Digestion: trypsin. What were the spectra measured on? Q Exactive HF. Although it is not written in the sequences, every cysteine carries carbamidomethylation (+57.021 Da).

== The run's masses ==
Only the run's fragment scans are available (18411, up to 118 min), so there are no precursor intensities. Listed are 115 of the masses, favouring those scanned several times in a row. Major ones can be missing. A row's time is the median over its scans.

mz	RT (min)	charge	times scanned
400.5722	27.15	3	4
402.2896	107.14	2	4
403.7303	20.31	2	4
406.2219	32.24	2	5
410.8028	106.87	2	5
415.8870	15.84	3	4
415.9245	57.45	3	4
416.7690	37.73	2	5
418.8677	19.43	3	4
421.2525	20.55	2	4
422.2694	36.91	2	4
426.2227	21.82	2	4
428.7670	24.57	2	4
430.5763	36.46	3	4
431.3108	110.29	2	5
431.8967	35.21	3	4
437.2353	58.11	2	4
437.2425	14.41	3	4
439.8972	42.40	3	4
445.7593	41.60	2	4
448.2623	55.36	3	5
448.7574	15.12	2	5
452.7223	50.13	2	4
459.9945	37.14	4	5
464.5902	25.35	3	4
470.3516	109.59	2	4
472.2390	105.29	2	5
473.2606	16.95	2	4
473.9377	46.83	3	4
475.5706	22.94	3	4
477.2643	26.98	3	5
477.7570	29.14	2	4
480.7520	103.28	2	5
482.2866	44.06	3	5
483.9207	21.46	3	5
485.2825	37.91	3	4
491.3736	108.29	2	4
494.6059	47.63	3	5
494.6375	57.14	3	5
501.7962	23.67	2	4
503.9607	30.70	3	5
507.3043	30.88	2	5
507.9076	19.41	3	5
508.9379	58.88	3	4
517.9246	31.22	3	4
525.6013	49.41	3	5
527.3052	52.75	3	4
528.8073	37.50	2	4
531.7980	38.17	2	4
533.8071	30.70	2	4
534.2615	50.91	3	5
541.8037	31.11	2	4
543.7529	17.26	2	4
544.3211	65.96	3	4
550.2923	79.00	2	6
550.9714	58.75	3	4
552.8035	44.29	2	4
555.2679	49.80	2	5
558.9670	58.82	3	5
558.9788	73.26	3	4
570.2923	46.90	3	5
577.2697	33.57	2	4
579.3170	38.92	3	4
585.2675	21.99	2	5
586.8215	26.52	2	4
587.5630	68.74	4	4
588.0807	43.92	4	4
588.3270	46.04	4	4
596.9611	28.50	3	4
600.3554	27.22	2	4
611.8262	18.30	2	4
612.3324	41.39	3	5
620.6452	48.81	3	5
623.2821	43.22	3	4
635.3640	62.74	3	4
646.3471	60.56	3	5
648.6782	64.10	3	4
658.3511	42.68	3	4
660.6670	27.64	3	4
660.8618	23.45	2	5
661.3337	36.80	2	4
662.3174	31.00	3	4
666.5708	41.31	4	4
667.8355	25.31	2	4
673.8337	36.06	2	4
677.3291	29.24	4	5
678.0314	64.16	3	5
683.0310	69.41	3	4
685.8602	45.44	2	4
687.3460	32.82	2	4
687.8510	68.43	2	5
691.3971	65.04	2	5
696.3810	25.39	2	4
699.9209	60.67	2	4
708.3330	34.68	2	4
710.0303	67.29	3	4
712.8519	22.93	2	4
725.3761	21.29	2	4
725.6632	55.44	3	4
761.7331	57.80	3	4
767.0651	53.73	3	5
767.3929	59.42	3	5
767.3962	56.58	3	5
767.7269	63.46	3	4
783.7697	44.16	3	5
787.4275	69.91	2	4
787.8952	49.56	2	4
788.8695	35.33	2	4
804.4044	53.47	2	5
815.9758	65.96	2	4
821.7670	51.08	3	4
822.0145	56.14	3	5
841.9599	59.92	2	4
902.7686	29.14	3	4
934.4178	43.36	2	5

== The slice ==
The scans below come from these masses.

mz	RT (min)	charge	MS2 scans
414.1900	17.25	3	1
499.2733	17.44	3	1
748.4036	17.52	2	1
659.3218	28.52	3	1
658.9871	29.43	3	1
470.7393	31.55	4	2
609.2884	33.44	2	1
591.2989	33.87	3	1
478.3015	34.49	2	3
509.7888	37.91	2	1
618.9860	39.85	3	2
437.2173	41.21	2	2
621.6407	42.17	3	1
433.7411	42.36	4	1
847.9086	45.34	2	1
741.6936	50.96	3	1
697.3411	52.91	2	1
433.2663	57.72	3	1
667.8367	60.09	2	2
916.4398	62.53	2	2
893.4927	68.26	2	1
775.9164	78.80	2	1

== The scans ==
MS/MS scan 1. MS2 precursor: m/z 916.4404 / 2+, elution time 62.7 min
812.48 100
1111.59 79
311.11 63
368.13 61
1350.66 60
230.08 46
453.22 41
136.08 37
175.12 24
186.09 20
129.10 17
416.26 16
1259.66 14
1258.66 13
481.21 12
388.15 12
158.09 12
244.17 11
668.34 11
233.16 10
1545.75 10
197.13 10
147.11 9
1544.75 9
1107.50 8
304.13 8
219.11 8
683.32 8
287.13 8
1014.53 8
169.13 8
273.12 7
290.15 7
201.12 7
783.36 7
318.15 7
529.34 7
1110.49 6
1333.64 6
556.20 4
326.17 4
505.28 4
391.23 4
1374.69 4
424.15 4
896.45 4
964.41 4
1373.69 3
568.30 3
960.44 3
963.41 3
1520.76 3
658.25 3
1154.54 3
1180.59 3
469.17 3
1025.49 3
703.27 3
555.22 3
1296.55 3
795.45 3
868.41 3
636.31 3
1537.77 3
Call: YM[Oxidation]GIPVEEIDYNFPK selected as M+1
Conf.: high, 99%
Assigned peaks: 129.10 is y1-18, 136.08 is immonium Y, 147.11 is y1, 244.17 is y2, 304.13 is b3-64, 311.11 is b2, 318.15 is M[Oxidation]GI internal, 326.17 is PVE internal, 368.13 is b3, 391.23 is y3, 453.22 is a4, 481.21 is b4, 505.28 is y4, 668.34 is y5, 683.32 is PVEEID internal, 783.36 is y6, 896.45 is y7, 1025.49 is y8, 1154.54 is y9, 1350.66 is y11, 1520.76 is y13

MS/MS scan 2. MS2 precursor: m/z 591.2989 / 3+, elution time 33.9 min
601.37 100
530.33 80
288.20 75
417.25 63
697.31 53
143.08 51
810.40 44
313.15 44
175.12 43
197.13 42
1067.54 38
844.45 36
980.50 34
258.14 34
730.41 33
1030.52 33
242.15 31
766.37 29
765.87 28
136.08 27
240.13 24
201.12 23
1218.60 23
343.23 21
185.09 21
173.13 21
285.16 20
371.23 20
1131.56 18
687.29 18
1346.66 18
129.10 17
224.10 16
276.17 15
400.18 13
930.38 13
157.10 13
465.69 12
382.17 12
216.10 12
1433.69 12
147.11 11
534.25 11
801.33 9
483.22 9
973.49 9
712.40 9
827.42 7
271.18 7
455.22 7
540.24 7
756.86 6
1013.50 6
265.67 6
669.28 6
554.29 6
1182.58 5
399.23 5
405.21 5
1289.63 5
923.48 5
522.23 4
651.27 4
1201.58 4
Call: AAVPSGASTGENEALELR
Conf.: high, 99%
Assigned peaks: 143.08 is b2, 157.10 is PS-28 internal, 175.12 is y1, 185.09 is PS internal, 197.13 is VP internal, 216.10 is SGA internal, 242.15 is b3, 265.67 is y4^2+, 271.18 is y2-17, 288.20 is y2, 313.15 is PSGA internal, 399.23 is y3-18, 400.18 is PSGAS internal, 417.25 is y3, 530.33 is y4, 554.29 is b7, 601.37 is y5, 712.40 is y6-18, 730.41 is y6, 756.86 is y15-18^2+, 765.87 is y15^2+, 766.37 is y15^2+ M+1, 827.42 is y7-17, 844.45 is y7, 973.49 is y8, 1030.52 is y9, 1131.56 is y10, 1201.58 is y11-17, 1218.60 is y11, 1289.63 is y12, 1346.66 is y13, 1433.69 is y14
Looks chimeric with: ISGLIYEETR, charge 2, m/z 590.81; its peaks: 201.12 is b2, 258.14 is b3, 276.17 is y2, 371.23 is b4, 405.21 is y3, 534.25 is y4, 697.31 is y5, 810.40 is y6, 923.48 is y7, 980.50 is y8, 1067.54 is y9

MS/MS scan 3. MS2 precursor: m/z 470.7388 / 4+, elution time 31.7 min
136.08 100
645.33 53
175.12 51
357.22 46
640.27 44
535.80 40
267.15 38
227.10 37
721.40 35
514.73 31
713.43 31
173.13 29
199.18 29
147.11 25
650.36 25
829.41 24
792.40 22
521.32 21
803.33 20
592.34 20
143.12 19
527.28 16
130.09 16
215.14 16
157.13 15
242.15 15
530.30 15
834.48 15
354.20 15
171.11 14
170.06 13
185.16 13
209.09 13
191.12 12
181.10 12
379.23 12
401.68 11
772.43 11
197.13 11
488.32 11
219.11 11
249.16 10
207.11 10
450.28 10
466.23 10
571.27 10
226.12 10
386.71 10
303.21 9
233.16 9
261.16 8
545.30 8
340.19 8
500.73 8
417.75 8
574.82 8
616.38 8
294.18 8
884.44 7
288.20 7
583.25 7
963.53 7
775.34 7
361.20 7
Call: QADREGYPEIAEAFKR
Conf.: high, 99%
Assigned peaks: 136.08 is immonium Y, 175.12 is y1, 261.16 is y4^2+, 303.21 is y2, 340.19 is PEI internal, 354.20 is y9^3+, 361.20 is y6^2+, 401.68 is b7-18^2+, 417.75 is y7^2+, 450.28 is y3, 466.23 is precursor-18^4+, 514.73 is b9-18^2+, 521.32 is y4, 571.27 is b10-18^2+, 583.25 is b5-17, 640.27 is b6-17, 650.36 is y5, 721.40 is y6, 803.33 is b7-17, 834.48 is y7, 963.53 is y8

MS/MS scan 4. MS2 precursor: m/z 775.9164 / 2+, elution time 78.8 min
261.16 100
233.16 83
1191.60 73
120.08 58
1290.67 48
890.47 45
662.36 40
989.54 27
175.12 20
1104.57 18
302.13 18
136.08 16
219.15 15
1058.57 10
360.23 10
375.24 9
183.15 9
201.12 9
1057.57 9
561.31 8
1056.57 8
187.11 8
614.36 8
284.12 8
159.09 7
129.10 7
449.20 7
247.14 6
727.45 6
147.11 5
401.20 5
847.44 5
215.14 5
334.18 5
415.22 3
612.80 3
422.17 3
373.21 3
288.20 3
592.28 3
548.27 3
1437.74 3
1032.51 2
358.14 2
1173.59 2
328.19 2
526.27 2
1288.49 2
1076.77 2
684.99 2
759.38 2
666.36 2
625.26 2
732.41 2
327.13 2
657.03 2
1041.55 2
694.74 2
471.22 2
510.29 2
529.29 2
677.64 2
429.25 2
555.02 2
Call: IFVSDVIDTWSIR
Conf.: high, 99%
Assigned peaks: 120.08 is immonium F, 159.09 is immonium W, 175.12 is y1, 187.11 is VS internal, 201.12 is SI internal, 219.15 is FV-28 internal, 233.16 is a2, 247.14 is FV internal, 261.16 is b2, 284.12 is VSD-18 internal, 288.20 is y2, 302.13 is VSD internal, 328.19 is DVI internal, 334.18 is FVS internal, 360.23 is b3, 375.24 is y3, 401.20 is VSDV internal, 415.22 is SDVI internal, 429.25 is b4-18, 449.20 is FVSD internal, 561.31 is y4, 662.36 is y5, 759.38 is y6-18, 890.47 is y7, 989.54 is y8, 1104.57 is y9, 1173.59 is y10-18, 1191.60 is y10, 1290.67 is y11, 1437.74 is y12

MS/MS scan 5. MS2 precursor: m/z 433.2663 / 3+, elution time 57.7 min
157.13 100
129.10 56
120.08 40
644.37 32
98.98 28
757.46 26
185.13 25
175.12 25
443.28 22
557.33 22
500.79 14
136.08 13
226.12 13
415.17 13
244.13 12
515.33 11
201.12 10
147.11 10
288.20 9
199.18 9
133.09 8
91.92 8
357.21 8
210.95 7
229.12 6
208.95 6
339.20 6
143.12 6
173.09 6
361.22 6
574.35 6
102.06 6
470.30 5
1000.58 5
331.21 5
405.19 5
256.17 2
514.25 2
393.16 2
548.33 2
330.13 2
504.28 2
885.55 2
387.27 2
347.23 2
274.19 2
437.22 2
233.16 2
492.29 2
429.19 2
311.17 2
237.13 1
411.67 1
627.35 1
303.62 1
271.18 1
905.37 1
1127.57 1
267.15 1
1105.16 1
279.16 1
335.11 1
Call: ALLDKIEQVIR
Conf.: high, 99%
Assigned peaks: 102.06 is immonium E, 157.13 is a2, 175.12 is y1, 185.13 is b2, 201.12 is LD-28 internal, 229.12 is LD internal, 244.13 is DK internal, 271.18 is y2-17, 288.20 is y2, 357.21 is LDK internal, 387.27 is y3, 443.28 is y7^2+, 470.30 is LLDK internal, 500.79 is y8^2+, 515.33 is y4, 548.33 is y9-18^2+, 557.33 is y9^2+, 627.35 is y5-17, 644.37 is y5, 757.46 is y6, 885.55 is y7, 1000.58 is y8
Looks chimeric with: AIAEELVNLTVK, charge 3, m/z 433.92; its peaks: 147.11 is y1, 256.17 is b3, 347.23 is y3, 514.25 is b5, 574.35 is y5

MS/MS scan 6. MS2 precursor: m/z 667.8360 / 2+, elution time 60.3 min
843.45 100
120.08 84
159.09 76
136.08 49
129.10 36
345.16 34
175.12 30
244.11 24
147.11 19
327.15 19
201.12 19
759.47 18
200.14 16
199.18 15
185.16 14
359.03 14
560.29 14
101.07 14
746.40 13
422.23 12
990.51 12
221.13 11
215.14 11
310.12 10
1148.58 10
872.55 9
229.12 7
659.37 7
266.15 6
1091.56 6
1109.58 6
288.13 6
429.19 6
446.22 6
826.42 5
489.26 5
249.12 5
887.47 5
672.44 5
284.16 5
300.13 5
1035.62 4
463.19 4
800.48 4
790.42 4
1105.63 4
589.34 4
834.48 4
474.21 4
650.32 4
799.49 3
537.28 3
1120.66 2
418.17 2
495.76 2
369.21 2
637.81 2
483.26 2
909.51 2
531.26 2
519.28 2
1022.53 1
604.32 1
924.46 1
Call: WGTFPSVAGAWR
Conf.: high, 99%
Assigned peaks: 120.08 is immonium F, 159.09 is immonium W, 175.12 is y1, 221.13 is TF-28 internal, 244.11 is b2, 249.12 is TF internal, 266.15 is PSV-18 internal, 284.16 is PSV internal, 327.15 is b3-18, 345.16 is b3, 422.23 is y8^2+, 474.21 is b4-18, 483.26 is PSVAGA internal, 489.26 is y4, 495.76 is y9^2+, 537.28 is y10-18^2+, 560.29 is y5, 659.37 is y6, 746.40 is y7, 826.42 is y8-17, 843.45 is y8, 990.51 is y9, 1091.56 is y10, 1148.58 is y11

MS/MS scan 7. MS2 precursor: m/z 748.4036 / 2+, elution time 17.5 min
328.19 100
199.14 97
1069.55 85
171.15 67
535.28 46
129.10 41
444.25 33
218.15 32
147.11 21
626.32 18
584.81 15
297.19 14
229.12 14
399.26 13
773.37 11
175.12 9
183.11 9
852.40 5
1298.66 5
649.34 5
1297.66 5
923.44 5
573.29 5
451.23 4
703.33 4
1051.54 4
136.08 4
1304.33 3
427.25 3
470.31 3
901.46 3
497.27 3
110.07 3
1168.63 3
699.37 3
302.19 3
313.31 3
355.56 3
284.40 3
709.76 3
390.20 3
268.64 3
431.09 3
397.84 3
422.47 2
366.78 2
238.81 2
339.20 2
Call: VVEVPAKAEEPEAK
Conf.: high, 99%
Assigned peaks: 129.10 is y1-18, 147.11 is y1, 171.15 is a2, 199.14 is b2, 218.15 is y2, 229.12 is VE internal, 297.19 is PAK internal, 328.19 is b3, 399.26 is a4, 427.25 is b4, 444.25 is y4, 451.23 is y8^2+, 497.27 is PAKAE internal, 535.28 is y10^2+, 573.29 is y5, 584.81 is y11^2+, 626.32 is PAKAEE internal, 649.34 is y12^2+, 773.37 is y7, 901.46 is y8, 1051.54 is y10-18, 1069.55 is y10, 1168.63 is y11, 1297.66 is y12, 1298.66 is y12 M+1

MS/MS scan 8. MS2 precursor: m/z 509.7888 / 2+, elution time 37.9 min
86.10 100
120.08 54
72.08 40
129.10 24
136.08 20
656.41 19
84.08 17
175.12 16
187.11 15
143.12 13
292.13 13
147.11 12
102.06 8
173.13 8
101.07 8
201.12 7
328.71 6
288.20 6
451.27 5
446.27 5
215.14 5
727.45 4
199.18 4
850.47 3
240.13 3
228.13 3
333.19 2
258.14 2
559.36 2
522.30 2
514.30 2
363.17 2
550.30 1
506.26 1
Call: SGFAPIIGTR
Conf.: fairly high, 95%
Assigned peaks: 86.10 is immonium L/I, 120.08 is immonium F, 175.12 is y1, 292.13 is b3, 328.71 is y6^2+, 333.19 is y3, 363.17 is b4, 446.27 is y4, 559.36 is y5, 656.41 is y6, 727.45 is y7

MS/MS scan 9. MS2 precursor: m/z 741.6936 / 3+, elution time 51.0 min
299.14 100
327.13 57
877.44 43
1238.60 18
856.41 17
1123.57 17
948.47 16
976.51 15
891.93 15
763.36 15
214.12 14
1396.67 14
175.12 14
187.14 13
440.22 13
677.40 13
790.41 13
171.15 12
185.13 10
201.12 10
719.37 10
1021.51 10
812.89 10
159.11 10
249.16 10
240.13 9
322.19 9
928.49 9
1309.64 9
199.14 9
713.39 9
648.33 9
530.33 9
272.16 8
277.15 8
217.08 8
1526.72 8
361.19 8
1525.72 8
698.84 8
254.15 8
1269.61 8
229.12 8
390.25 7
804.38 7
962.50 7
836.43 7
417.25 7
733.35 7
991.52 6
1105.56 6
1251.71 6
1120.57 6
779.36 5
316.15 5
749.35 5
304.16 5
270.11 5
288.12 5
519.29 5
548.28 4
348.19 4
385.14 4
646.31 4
Call: YYLASVESADFVSAAEESRK selected as M+1
Conf.: high, 99%
Assigned peaks: 185.13 is LA internal, 201.12 is VE-28 internal, 217.08 is ES internal, 229.12 is VE internal, 249.16 is YL-28 internal, 254.15 is LAS-18 internal, 270.11 is ESA-18 internal, 272.16 is LAS internal, 277.15 is YL internal, 288.12 is ESA internal, 299.14 is a2, 316.15 is SVE internal, 327.13 is b2, 348.19 is YLA internal, 390.25 is y3, 440.22 is b3, 519.29 is y4, 646.31 is y12-18^2+, 648.33 is y5, 698.84 is y13^2+, 719.37 is y6, 763.36 is y14^2+, 790.41 is y7, 804.38 is y15-17^2+, 812.89 is y15^2+, 856.41 is y16^2+, 877.44 is y8, 891.93 is y17^2+, 948.47 is y18^2+, 976.51 is y9, 1105.56 is y10-18, 1123.57 is y10, 1238.60 is y11, 1309.64 is y12, 1396.67 is y13, 1525.72 is y14, 1526.72 is y14 M+1

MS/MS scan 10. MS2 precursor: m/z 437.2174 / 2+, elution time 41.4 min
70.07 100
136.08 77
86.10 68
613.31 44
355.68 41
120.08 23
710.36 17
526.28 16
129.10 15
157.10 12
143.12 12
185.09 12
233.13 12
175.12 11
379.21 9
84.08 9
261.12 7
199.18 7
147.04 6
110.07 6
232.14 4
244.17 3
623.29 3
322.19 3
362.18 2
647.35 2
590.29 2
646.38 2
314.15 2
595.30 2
Call: YPSFFGR
Conf.: high, 99%
Assigned peaks: 70.07 is immonium P, 120.08 is immonium F, 136.08 is immonium Y, 157.10 is PS-28 internal, 175.12 is y1, 185.09 is PS internal, 232.14 is y2, 233.13 is a2, 261.12 is b2, 355.68 is y6^2+, 362.18 is y3-17, 379.21 is y3, 526.28 is y4, 595.30 is y5-18, 613.31 is y5, 710.36 is y6

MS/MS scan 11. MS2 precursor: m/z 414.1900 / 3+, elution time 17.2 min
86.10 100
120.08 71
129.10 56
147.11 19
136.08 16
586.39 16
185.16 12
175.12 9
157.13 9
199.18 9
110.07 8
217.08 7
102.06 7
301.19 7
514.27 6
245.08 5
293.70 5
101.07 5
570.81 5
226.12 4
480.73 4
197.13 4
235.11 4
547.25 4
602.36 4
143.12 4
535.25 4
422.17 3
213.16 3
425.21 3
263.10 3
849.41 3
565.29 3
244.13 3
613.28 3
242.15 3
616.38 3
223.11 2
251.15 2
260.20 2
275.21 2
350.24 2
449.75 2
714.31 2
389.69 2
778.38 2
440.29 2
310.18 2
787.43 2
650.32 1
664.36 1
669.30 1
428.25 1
Call: FDEADKLCDK
Conf.: high, 99%
Assigned peaks: 86.10 is immonium L/I, 102.06 is immonium E, 120.08 is immonium F, 129.10 is y1-18, 147.11 is y1, 217.08 is DE-28 internal, 235.11 is a2, 244.13 is y2-18, 245.08 is DE internal, 263.10 is b2, 389.69 is y6^2+, 422.17 is y3, 425.21 is y7^2+, 480.73 is y8-18^2+, 535.25 is y4, 547.25 is y9^2+, 778.38 is y6, 849.41 is y7

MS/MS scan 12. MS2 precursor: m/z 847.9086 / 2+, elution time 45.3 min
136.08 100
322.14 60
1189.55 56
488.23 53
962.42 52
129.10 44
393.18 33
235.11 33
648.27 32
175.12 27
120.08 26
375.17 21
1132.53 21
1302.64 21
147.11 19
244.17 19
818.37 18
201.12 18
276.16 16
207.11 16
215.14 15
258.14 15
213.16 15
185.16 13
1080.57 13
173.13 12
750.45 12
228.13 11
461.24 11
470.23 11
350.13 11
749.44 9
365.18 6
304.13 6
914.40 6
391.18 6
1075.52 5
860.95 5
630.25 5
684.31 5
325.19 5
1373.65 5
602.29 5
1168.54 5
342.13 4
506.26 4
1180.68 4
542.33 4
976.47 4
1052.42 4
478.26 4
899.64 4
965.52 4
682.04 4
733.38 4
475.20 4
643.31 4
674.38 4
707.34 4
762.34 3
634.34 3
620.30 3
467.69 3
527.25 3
Call: SAYALGGLGSGICPDEK
Conf.: high, 99%
Assigned peaks: 129.10 is y1-18, 136.08 is immonium Y, 147.11 is y1, 207.11 is AY-28 internal, 228.13 is LGG internal, 235.11 is AY internal, 258.14 is y2-18, 276.16 is y2, 304.13 is b3-18, 322.14 is b3, 342.13 is PDE internal, 365.18 is a4, 375.17 is b4-18, 391.18 is y3, 393.18 is b4, 470.23 is y4-18, 478.26 is a5, 488.23 is y4, 506.26 is b5, 602.29 is b7-18, 620.30 is b7, 630.25 is y5-18, 643.31 is y13-17^2+, 648.27 is y5, 818.37 is y7, 962.42 is y9, 1075.52 is y10, 1132.53 is y11, 1189.55 is y12, 1302.64 is y13

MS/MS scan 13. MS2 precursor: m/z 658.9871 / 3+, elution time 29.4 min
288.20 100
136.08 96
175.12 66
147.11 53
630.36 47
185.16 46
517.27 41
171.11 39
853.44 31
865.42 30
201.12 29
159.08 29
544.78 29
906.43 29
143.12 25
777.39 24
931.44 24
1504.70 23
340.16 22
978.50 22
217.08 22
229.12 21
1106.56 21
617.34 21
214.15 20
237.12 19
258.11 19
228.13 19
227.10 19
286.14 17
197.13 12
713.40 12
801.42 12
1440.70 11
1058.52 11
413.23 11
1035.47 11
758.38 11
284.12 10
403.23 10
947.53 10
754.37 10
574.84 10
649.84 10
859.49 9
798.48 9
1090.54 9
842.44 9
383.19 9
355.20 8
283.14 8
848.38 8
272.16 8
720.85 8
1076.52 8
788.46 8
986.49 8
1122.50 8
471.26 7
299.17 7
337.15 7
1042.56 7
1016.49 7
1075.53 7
Call: IGDGKPEGVSEEM[Oxidation]INDLR
Conf.: high, 99%
Assigned peaks: 143.12 is a2, 171.11 is b2, 175.12 is y1, 284.12 is PEG internal, 286.14 is b3, 288.20 is y2, 355.20 is KPE internal, 383.19 is PEGV internal, 403.23 is y3, 471.26 is b5, 517.27 is y4, 630.36 is y5, 713.40 is y6-64, 754.37 is b8, 777.39 is y6, 842.44 is y7-64, 853.44 is b9, 906.43 is y7, 931.44 is y17^2+, 1035.47 is y8, 1058.52 is y9-64, 1122.50 is y9, 1440.70 is y13-64, 1504.70 is y13

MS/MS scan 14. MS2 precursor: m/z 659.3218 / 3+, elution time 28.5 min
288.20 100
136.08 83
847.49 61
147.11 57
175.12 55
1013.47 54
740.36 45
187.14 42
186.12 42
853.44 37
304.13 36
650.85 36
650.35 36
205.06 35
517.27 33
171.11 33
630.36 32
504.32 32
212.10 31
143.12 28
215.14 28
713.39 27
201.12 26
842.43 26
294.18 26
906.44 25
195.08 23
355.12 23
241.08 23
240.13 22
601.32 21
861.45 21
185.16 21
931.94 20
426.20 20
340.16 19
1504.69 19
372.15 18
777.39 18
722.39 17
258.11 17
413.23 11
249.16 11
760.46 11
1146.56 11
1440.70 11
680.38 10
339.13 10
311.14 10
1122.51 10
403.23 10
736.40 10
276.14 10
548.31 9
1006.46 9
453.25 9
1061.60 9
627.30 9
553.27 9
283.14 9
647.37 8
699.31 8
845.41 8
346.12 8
Call: IGDGKPEGVSEEM[Oxidation]INDLR selected as M+1
Conf.: high, 99%
Assigned peaks: 143.12 is a2, 171.11 is b2, 175.12 is y1, 288.20 is y2, 346.12 is SEE internal, 403.23 is y3, 453.25 is b5-18, 517.27 is y4, 630.36 is y5, 713.39 is y6-64, 777.39 is y6, 842.43 is y7-64, 845.41 is y15^2+, 853.44 is b9, 906.44 is y7, 1122.51 is y9, 1440.70 is y13-64, 1504.69 is y13

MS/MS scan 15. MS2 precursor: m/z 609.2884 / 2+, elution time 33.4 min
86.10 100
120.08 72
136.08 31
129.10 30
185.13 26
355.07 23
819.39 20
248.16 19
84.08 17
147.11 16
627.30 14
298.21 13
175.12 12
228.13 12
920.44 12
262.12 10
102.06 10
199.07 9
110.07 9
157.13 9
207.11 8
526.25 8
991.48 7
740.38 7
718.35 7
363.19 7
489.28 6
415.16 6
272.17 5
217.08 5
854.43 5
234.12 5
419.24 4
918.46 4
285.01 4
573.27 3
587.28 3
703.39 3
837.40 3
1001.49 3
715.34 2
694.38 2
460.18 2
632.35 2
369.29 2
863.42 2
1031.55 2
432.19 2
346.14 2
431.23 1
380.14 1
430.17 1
Call: ESFNLTYDTK
Conf.: high, 99%
Assigned peaks: 84.08 is immonium K-17, 86.10 is immonium L/I, 102.06 is a1, 120.08 is immonium F, 129.10 is y1-18, 136.08 is immonium Y, 147.11 is y1, 199.07 is b2-18, 217.08 is b2, 228.13 is NL internal, 234.12 is FN-28 internal, 248.16 is y2, 262.12 is FN internal, 346.14 is b3-18, 363.19 is y3, 380.14 is TYD internal, 460.18 is b4-18, 526.25 is y4, 573.27 is b5-18, 627.30 is y5, 740.38 is y6, 837.40 is y7-17, 854.43 is y7, 1001.49 is y8

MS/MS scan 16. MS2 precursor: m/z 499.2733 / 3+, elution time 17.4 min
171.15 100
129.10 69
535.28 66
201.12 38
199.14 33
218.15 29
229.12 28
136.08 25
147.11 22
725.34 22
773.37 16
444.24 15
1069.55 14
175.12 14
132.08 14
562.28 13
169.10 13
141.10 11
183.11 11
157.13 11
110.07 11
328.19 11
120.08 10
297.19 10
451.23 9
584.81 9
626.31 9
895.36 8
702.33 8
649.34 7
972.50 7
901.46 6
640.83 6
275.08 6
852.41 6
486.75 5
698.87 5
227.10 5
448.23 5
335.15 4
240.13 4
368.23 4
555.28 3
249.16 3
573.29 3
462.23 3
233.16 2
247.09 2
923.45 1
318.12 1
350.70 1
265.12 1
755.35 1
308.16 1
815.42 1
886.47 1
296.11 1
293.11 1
The same neutral mass as scan 7, at another charge and at about the same time. Shared peaks include scan 7's y5, y7, y8, y8^2+, y10, y10^2+, y11^2+ and y12^2+.
Call: VVEVPAKAEEPEAK
Conf.: high, 99%
Assigned peaks: 129.10 is y1-18, 141.10 is PA-28 internal, 147.11 is y1, 169.10 is PA internal, 171.15 is a2, 199.14 is b2, 201.12 is y2-17, 218.15 is y2, 227.10 is EP internal, 229.12 is VE internal, 297.19 is PAK internal, 328.19 is b3, 368.23 is PAKA internal, 444.24 is y4, 451.23 is y8^2+, 486.75 is y9^2+, 535.28 is y10^2+, 555.28 is y5-18, 573.29 is y5, 584.81 is y11^2+, 626.31 is PAKAEE internal, 649.34 is y12^2+, 698.87 is y13^2+, 702.33 is y6, 755.35 is y7-18, 773.37 is y7, 901.46 is y8, 972.50 is y9, 1069.55 is y10

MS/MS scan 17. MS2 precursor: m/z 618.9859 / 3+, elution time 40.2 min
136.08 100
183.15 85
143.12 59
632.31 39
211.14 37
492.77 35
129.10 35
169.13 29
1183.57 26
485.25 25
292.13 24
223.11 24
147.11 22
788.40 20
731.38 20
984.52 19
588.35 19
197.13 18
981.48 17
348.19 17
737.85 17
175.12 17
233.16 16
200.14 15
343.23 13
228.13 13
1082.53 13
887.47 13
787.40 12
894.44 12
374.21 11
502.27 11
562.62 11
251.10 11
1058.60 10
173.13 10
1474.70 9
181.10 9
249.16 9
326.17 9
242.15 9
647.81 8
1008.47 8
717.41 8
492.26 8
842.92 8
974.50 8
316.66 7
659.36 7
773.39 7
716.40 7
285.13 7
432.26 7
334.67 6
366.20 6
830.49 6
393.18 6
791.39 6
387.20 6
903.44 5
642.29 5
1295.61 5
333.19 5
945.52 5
Call: AVPIYQTTSYVFHNSK
Conf.: high, 99%
Assigned peaks: 129.10 is y1-18, 136.08 is immonium Y, 143.12 is a2, 147.11 is y1, 316.66 is y5^2+, 348.19 is y3, 366.20 is y6^2+, 374.21 is PIY internal, 393.18 is YQT internal, 485.25 is y4, 502.27 is PIYQ internal, 632.31 is y5, 647.81 is y11-17^2+, 731.38 is y6, 737.85 is y12^2+, 842.92 is y14^2+, 894.44 is y7, 981.48 is y8, 1082.53 is y9, 1183.57 is y10, 1474.70 is y12

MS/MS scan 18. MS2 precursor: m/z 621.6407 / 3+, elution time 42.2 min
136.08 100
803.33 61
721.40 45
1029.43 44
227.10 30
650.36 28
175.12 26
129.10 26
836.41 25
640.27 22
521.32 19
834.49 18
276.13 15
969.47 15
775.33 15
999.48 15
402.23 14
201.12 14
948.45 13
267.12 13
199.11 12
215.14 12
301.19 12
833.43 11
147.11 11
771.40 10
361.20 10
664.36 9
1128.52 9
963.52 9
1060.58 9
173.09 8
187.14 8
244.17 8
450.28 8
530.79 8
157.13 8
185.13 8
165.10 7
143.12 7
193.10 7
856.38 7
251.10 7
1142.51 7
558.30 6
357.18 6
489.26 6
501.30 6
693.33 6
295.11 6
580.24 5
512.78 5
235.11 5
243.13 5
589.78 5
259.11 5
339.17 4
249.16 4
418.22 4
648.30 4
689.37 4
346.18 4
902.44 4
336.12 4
Compared with scan 3, the neutral mass is about 17.03 Da lighter. Shared peaks include scan 3's y1, y3, y4, y5, y6, y6^2+, y7 and y8.
Call: [Gln->pyro-Glu]-QADREGYPEIAEAFKR
Conf.: high, 99%
Assigned peaks: 136.08 is immonium Y, 157.13 is IA-28 internal, 175.12 is y1, 185.13 is IA internal, 199.11 is PE-28 internal, 215.14 is EI-28 internal, 227.10 is PE internal, 243.13 is EI internal, 361.20 is y6^2+, 450.28 is y3, 521.32 is y4, 530.79 is y9^2+, 640.27 is b6, 650.36 is y5, 721.40 is y6, 775.33 is a7, 803.33 is b7, 834.49 is y7, 963.52 is y8, 1029.43 is b9, 1060.58 is y9, 1142.51 is b10

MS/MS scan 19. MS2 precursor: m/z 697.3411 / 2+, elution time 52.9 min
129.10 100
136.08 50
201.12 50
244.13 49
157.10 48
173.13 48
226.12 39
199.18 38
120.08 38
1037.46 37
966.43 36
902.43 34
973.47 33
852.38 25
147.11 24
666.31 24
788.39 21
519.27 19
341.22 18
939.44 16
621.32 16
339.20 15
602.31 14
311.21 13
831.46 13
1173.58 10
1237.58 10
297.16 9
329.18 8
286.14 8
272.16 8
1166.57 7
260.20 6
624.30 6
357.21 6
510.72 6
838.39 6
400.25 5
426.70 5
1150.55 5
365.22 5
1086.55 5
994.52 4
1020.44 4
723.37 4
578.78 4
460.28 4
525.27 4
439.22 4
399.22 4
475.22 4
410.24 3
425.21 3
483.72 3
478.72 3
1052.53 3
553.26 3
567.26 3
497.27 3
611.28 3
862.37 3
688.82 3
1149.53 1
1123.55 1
Call: GVSLANWM[Oxidation]CLAR
Conf.: high, 99%
Assigned peaks: 129.10 is a2, 157.10 is b2, 173.13 is SL-28 internal, 201.12 is SL internal, 226.12 is b3-18, 244.13 is b3, 272.16 is SLA internal, 339.20 is b4-18, 357.21 is b4, 410.24 is b5-18, 426.70 is y6^2+, 483.72 is y7^2+, 510.72 is y8-17^2+, 519.27 is y4, 525.27 is b6-17, 567.26 is y9-17^2+, 602.31 is y5-64, 666.31 is y5, 688.82 is precursor-17^2+, 788.39 is y6-64, 852.38 is y6, 902.43 is y7-64, 966.43 is y7, 973.47 is y8-64, 1020.44 is y8-17, 1037.46 is y8, 1086.55 is y9-64, 1150.55 is y9, 1173.58 is y10-64, 1237.58 is y10

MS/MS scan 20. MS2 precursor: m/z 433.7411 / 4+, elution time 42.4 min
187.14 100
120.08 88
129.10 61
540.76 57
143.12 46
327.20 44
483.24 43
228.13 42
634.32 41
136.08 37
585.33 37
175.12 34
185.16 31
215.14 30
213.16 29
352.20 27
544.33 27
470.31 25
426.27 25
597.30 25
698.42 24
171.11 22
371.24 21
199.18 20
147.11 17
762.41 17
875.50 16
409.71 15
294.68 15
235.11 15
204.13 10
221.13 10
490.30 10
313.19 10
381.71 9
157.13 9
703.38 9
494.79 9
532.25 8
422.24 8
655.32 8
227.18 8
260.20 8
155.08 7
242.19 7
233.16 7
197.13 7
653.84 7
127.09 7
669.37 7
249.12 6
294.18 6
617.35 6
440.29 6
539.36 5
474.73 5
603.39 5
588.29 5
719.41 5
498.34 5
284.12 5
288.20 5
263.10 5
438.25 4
Call: INVVILDFDDEKRR
Conf.: high, 99%
Assigned peaks: 120.08 is immonium F, 175.12 is y1, 228.13 is b2, 294.68 is y4^2+, 313.19 is NVV internal, 327.20 is b3, 352.20 is y5^2+, 409.71 is y6^2+, 426.27 is b4, 474.73 is y7-17^2+, 483.24 is y7^2+, 532.25 is y8-17^2+, 539.36 is b5, 540.76 is y8^2+, 588.29 is y9-18^2+, 597.30 is y9^2+, 653.84 is y10^2+

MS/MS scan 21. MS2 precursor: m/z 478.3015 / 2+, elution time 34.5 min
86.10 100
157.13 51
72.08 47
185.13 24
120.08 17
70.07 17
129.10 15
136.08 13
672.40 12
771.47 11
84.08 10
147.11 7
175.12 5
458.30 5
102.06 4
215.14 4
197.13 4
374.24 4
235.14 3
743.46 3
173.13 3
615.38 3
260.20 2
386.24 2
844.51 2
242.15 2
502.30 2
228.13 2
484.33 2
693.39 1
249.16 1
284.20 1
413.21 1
Call: AIVGLQNLK
Conf.: high, 98%
Assigned peaks: 72.08 is immonium V, 84.08 is immonium K-17, 86.10 is immonium L/I, 129.10 is y1-18, 147.11 is y1, 157.13 is a2, 185.13 is b2, 228.13 is NL internal, 242.15 is LQ internal, 260.20 is y2, 284.20 is b3, 374.24 is y3, 386.24 is y7^2+, 413.21 is GLQN internal, 502.30 is y4, 615.38 is y5, 672.40 is y6, 771.47 is y7

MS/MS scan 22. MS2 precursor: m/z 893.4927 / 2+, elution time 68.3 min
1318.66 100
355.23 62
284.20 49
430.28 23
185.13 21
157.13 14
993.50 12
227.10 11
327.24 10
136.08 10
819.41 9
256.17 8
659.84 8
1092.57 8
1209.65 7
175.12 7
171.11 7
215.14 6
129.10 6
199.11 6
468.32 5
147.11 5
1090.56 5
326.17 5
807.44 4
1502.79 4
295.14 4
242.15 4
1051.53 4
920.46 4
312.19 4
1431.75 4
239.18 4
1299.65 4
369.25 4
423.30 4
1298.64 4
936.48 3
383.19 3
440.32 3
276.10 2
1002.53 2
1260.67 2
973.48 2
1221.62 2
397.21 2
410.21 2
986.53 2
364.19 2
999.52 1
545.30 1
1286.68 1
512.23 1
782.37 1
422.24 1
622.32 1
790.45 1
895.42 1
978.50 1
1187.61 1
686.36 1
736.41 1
Call: AIVAIPEVGEVYDGVVR
Conf.: high, 99%
Assigned peaks: 136.08 is immonium Y, 157.13 is a2, 171.11 is VA internal, 175.12 is y1, 185.13 is b2, 199.11 is PE-28 internal, 227.10 is PE internal, 256.17 is GVV internal, 284.20 is b3, 326.17 is PEV internal, 327.24 is a4, 355.23 is b4, 383.19 is PEVG internal, 430.28 is y4, 440.32 is a5, 468.32 is b5, 512.23 is PEVGE internal, 545.30 is y5, 659.84 is y12^2+, 807.44 is y7, 936.48 is y8, 993.50 is y9, 1092.57 is y10, 1221.62 is y11, 1318.66 is y12, 1431.75 is y13, 1502.79 is y14

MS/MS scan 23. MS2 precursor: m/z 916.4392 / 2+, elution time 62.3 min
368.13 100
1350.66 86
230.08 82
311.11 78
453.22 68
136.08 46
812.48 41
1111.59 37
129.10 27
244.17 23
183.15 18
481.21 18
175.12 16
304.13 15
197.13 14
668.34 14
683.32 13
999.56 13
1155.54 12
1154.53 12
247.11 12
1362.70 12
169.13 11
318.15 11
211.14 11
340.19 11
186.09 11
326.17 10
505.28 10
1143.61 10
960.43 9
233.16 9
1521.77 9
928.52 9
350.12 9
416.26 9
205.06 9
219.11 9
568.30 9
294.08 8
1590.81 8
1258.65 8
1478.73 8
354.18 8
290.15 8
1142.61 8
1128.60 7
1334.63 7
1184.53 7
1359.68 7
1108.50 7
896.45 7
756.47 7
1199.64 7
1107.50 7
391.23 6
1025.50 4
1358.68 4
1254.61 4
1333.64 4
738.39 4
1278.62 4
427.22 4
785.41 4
Call: YM[Oxidation]GIPVEEIDYNFPK selected as M+1
Conf.: high, 99%
Assigned peaks: 129.10 is y1-18, 136.08 is immonium Y, 244.17 is y2, 247.11 is b2-64, 304.13 is b3-64, 311.11 is b2, 318.15 is M[Oxidation]GI internal, 326.17 is PVE internal, 350.12 is b3-18, 368.13 is b3, 391.23 is y3, 453.22 is a4, 481.21 is b4, 505.28 is y4, 568.30 is PVEEI internal, 668.34 is y5, 683.32 is PVEEID internal, 896.45 is y7, 1025.50 is y8, 1154.53 is y9, 1155.54 is y9 M+1, 1333.64 is y11-17, 1334.63 is y11-17 M+1, 1350.66 is y11

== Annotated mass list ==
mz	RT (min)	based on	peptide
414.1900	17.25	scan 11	FDEADKLCDK
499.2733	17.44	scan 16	VVEVPAKAEEPEAK
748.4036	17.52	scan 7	VVEVPAKAEEPEAK
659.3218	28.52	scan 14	IGDGKPEGVSEEM[Oxidation]INDLR selected as M+1
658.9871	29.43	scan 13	IGDGKPEGVSEEM[Oxidation]INDLR
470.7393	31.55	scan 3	QADREGYPEIAEAFKR
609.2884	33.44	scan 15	ESFNLTYDTK
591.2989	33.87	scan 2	AAVPSGASTGENEALELR
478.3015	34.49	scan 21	AIVGLQNLK
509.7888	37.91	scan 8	SGFAPIIGTR
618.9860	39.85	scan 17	AVPIYQTTSYVFHNSK
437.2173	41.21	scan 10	YPSFFGR
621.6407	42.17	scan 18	[Gln->pyro-Glu]-QADREGYPEIAEAFKR
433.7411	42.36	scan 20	INVVILDFDDEKRR
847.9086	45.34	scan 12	SAYALGGLGSGICPDEK
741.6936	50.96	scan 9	YYLASVESADFVSAAEESRK selected as M+1
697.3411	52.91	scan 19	GVSLANWM[Oxidation]CLAR
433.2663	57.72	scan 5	ALLDKIEQVIR
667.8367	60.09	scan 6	WGTFPSVAGAWR
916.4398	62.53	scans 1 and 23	YM[Oxidation]GIPVEEIDYNFPK selected as M+1
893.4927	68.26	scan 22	AIVAIPEVGEVYDGVVR
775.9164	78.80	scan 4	IFVSDVIDTWSIR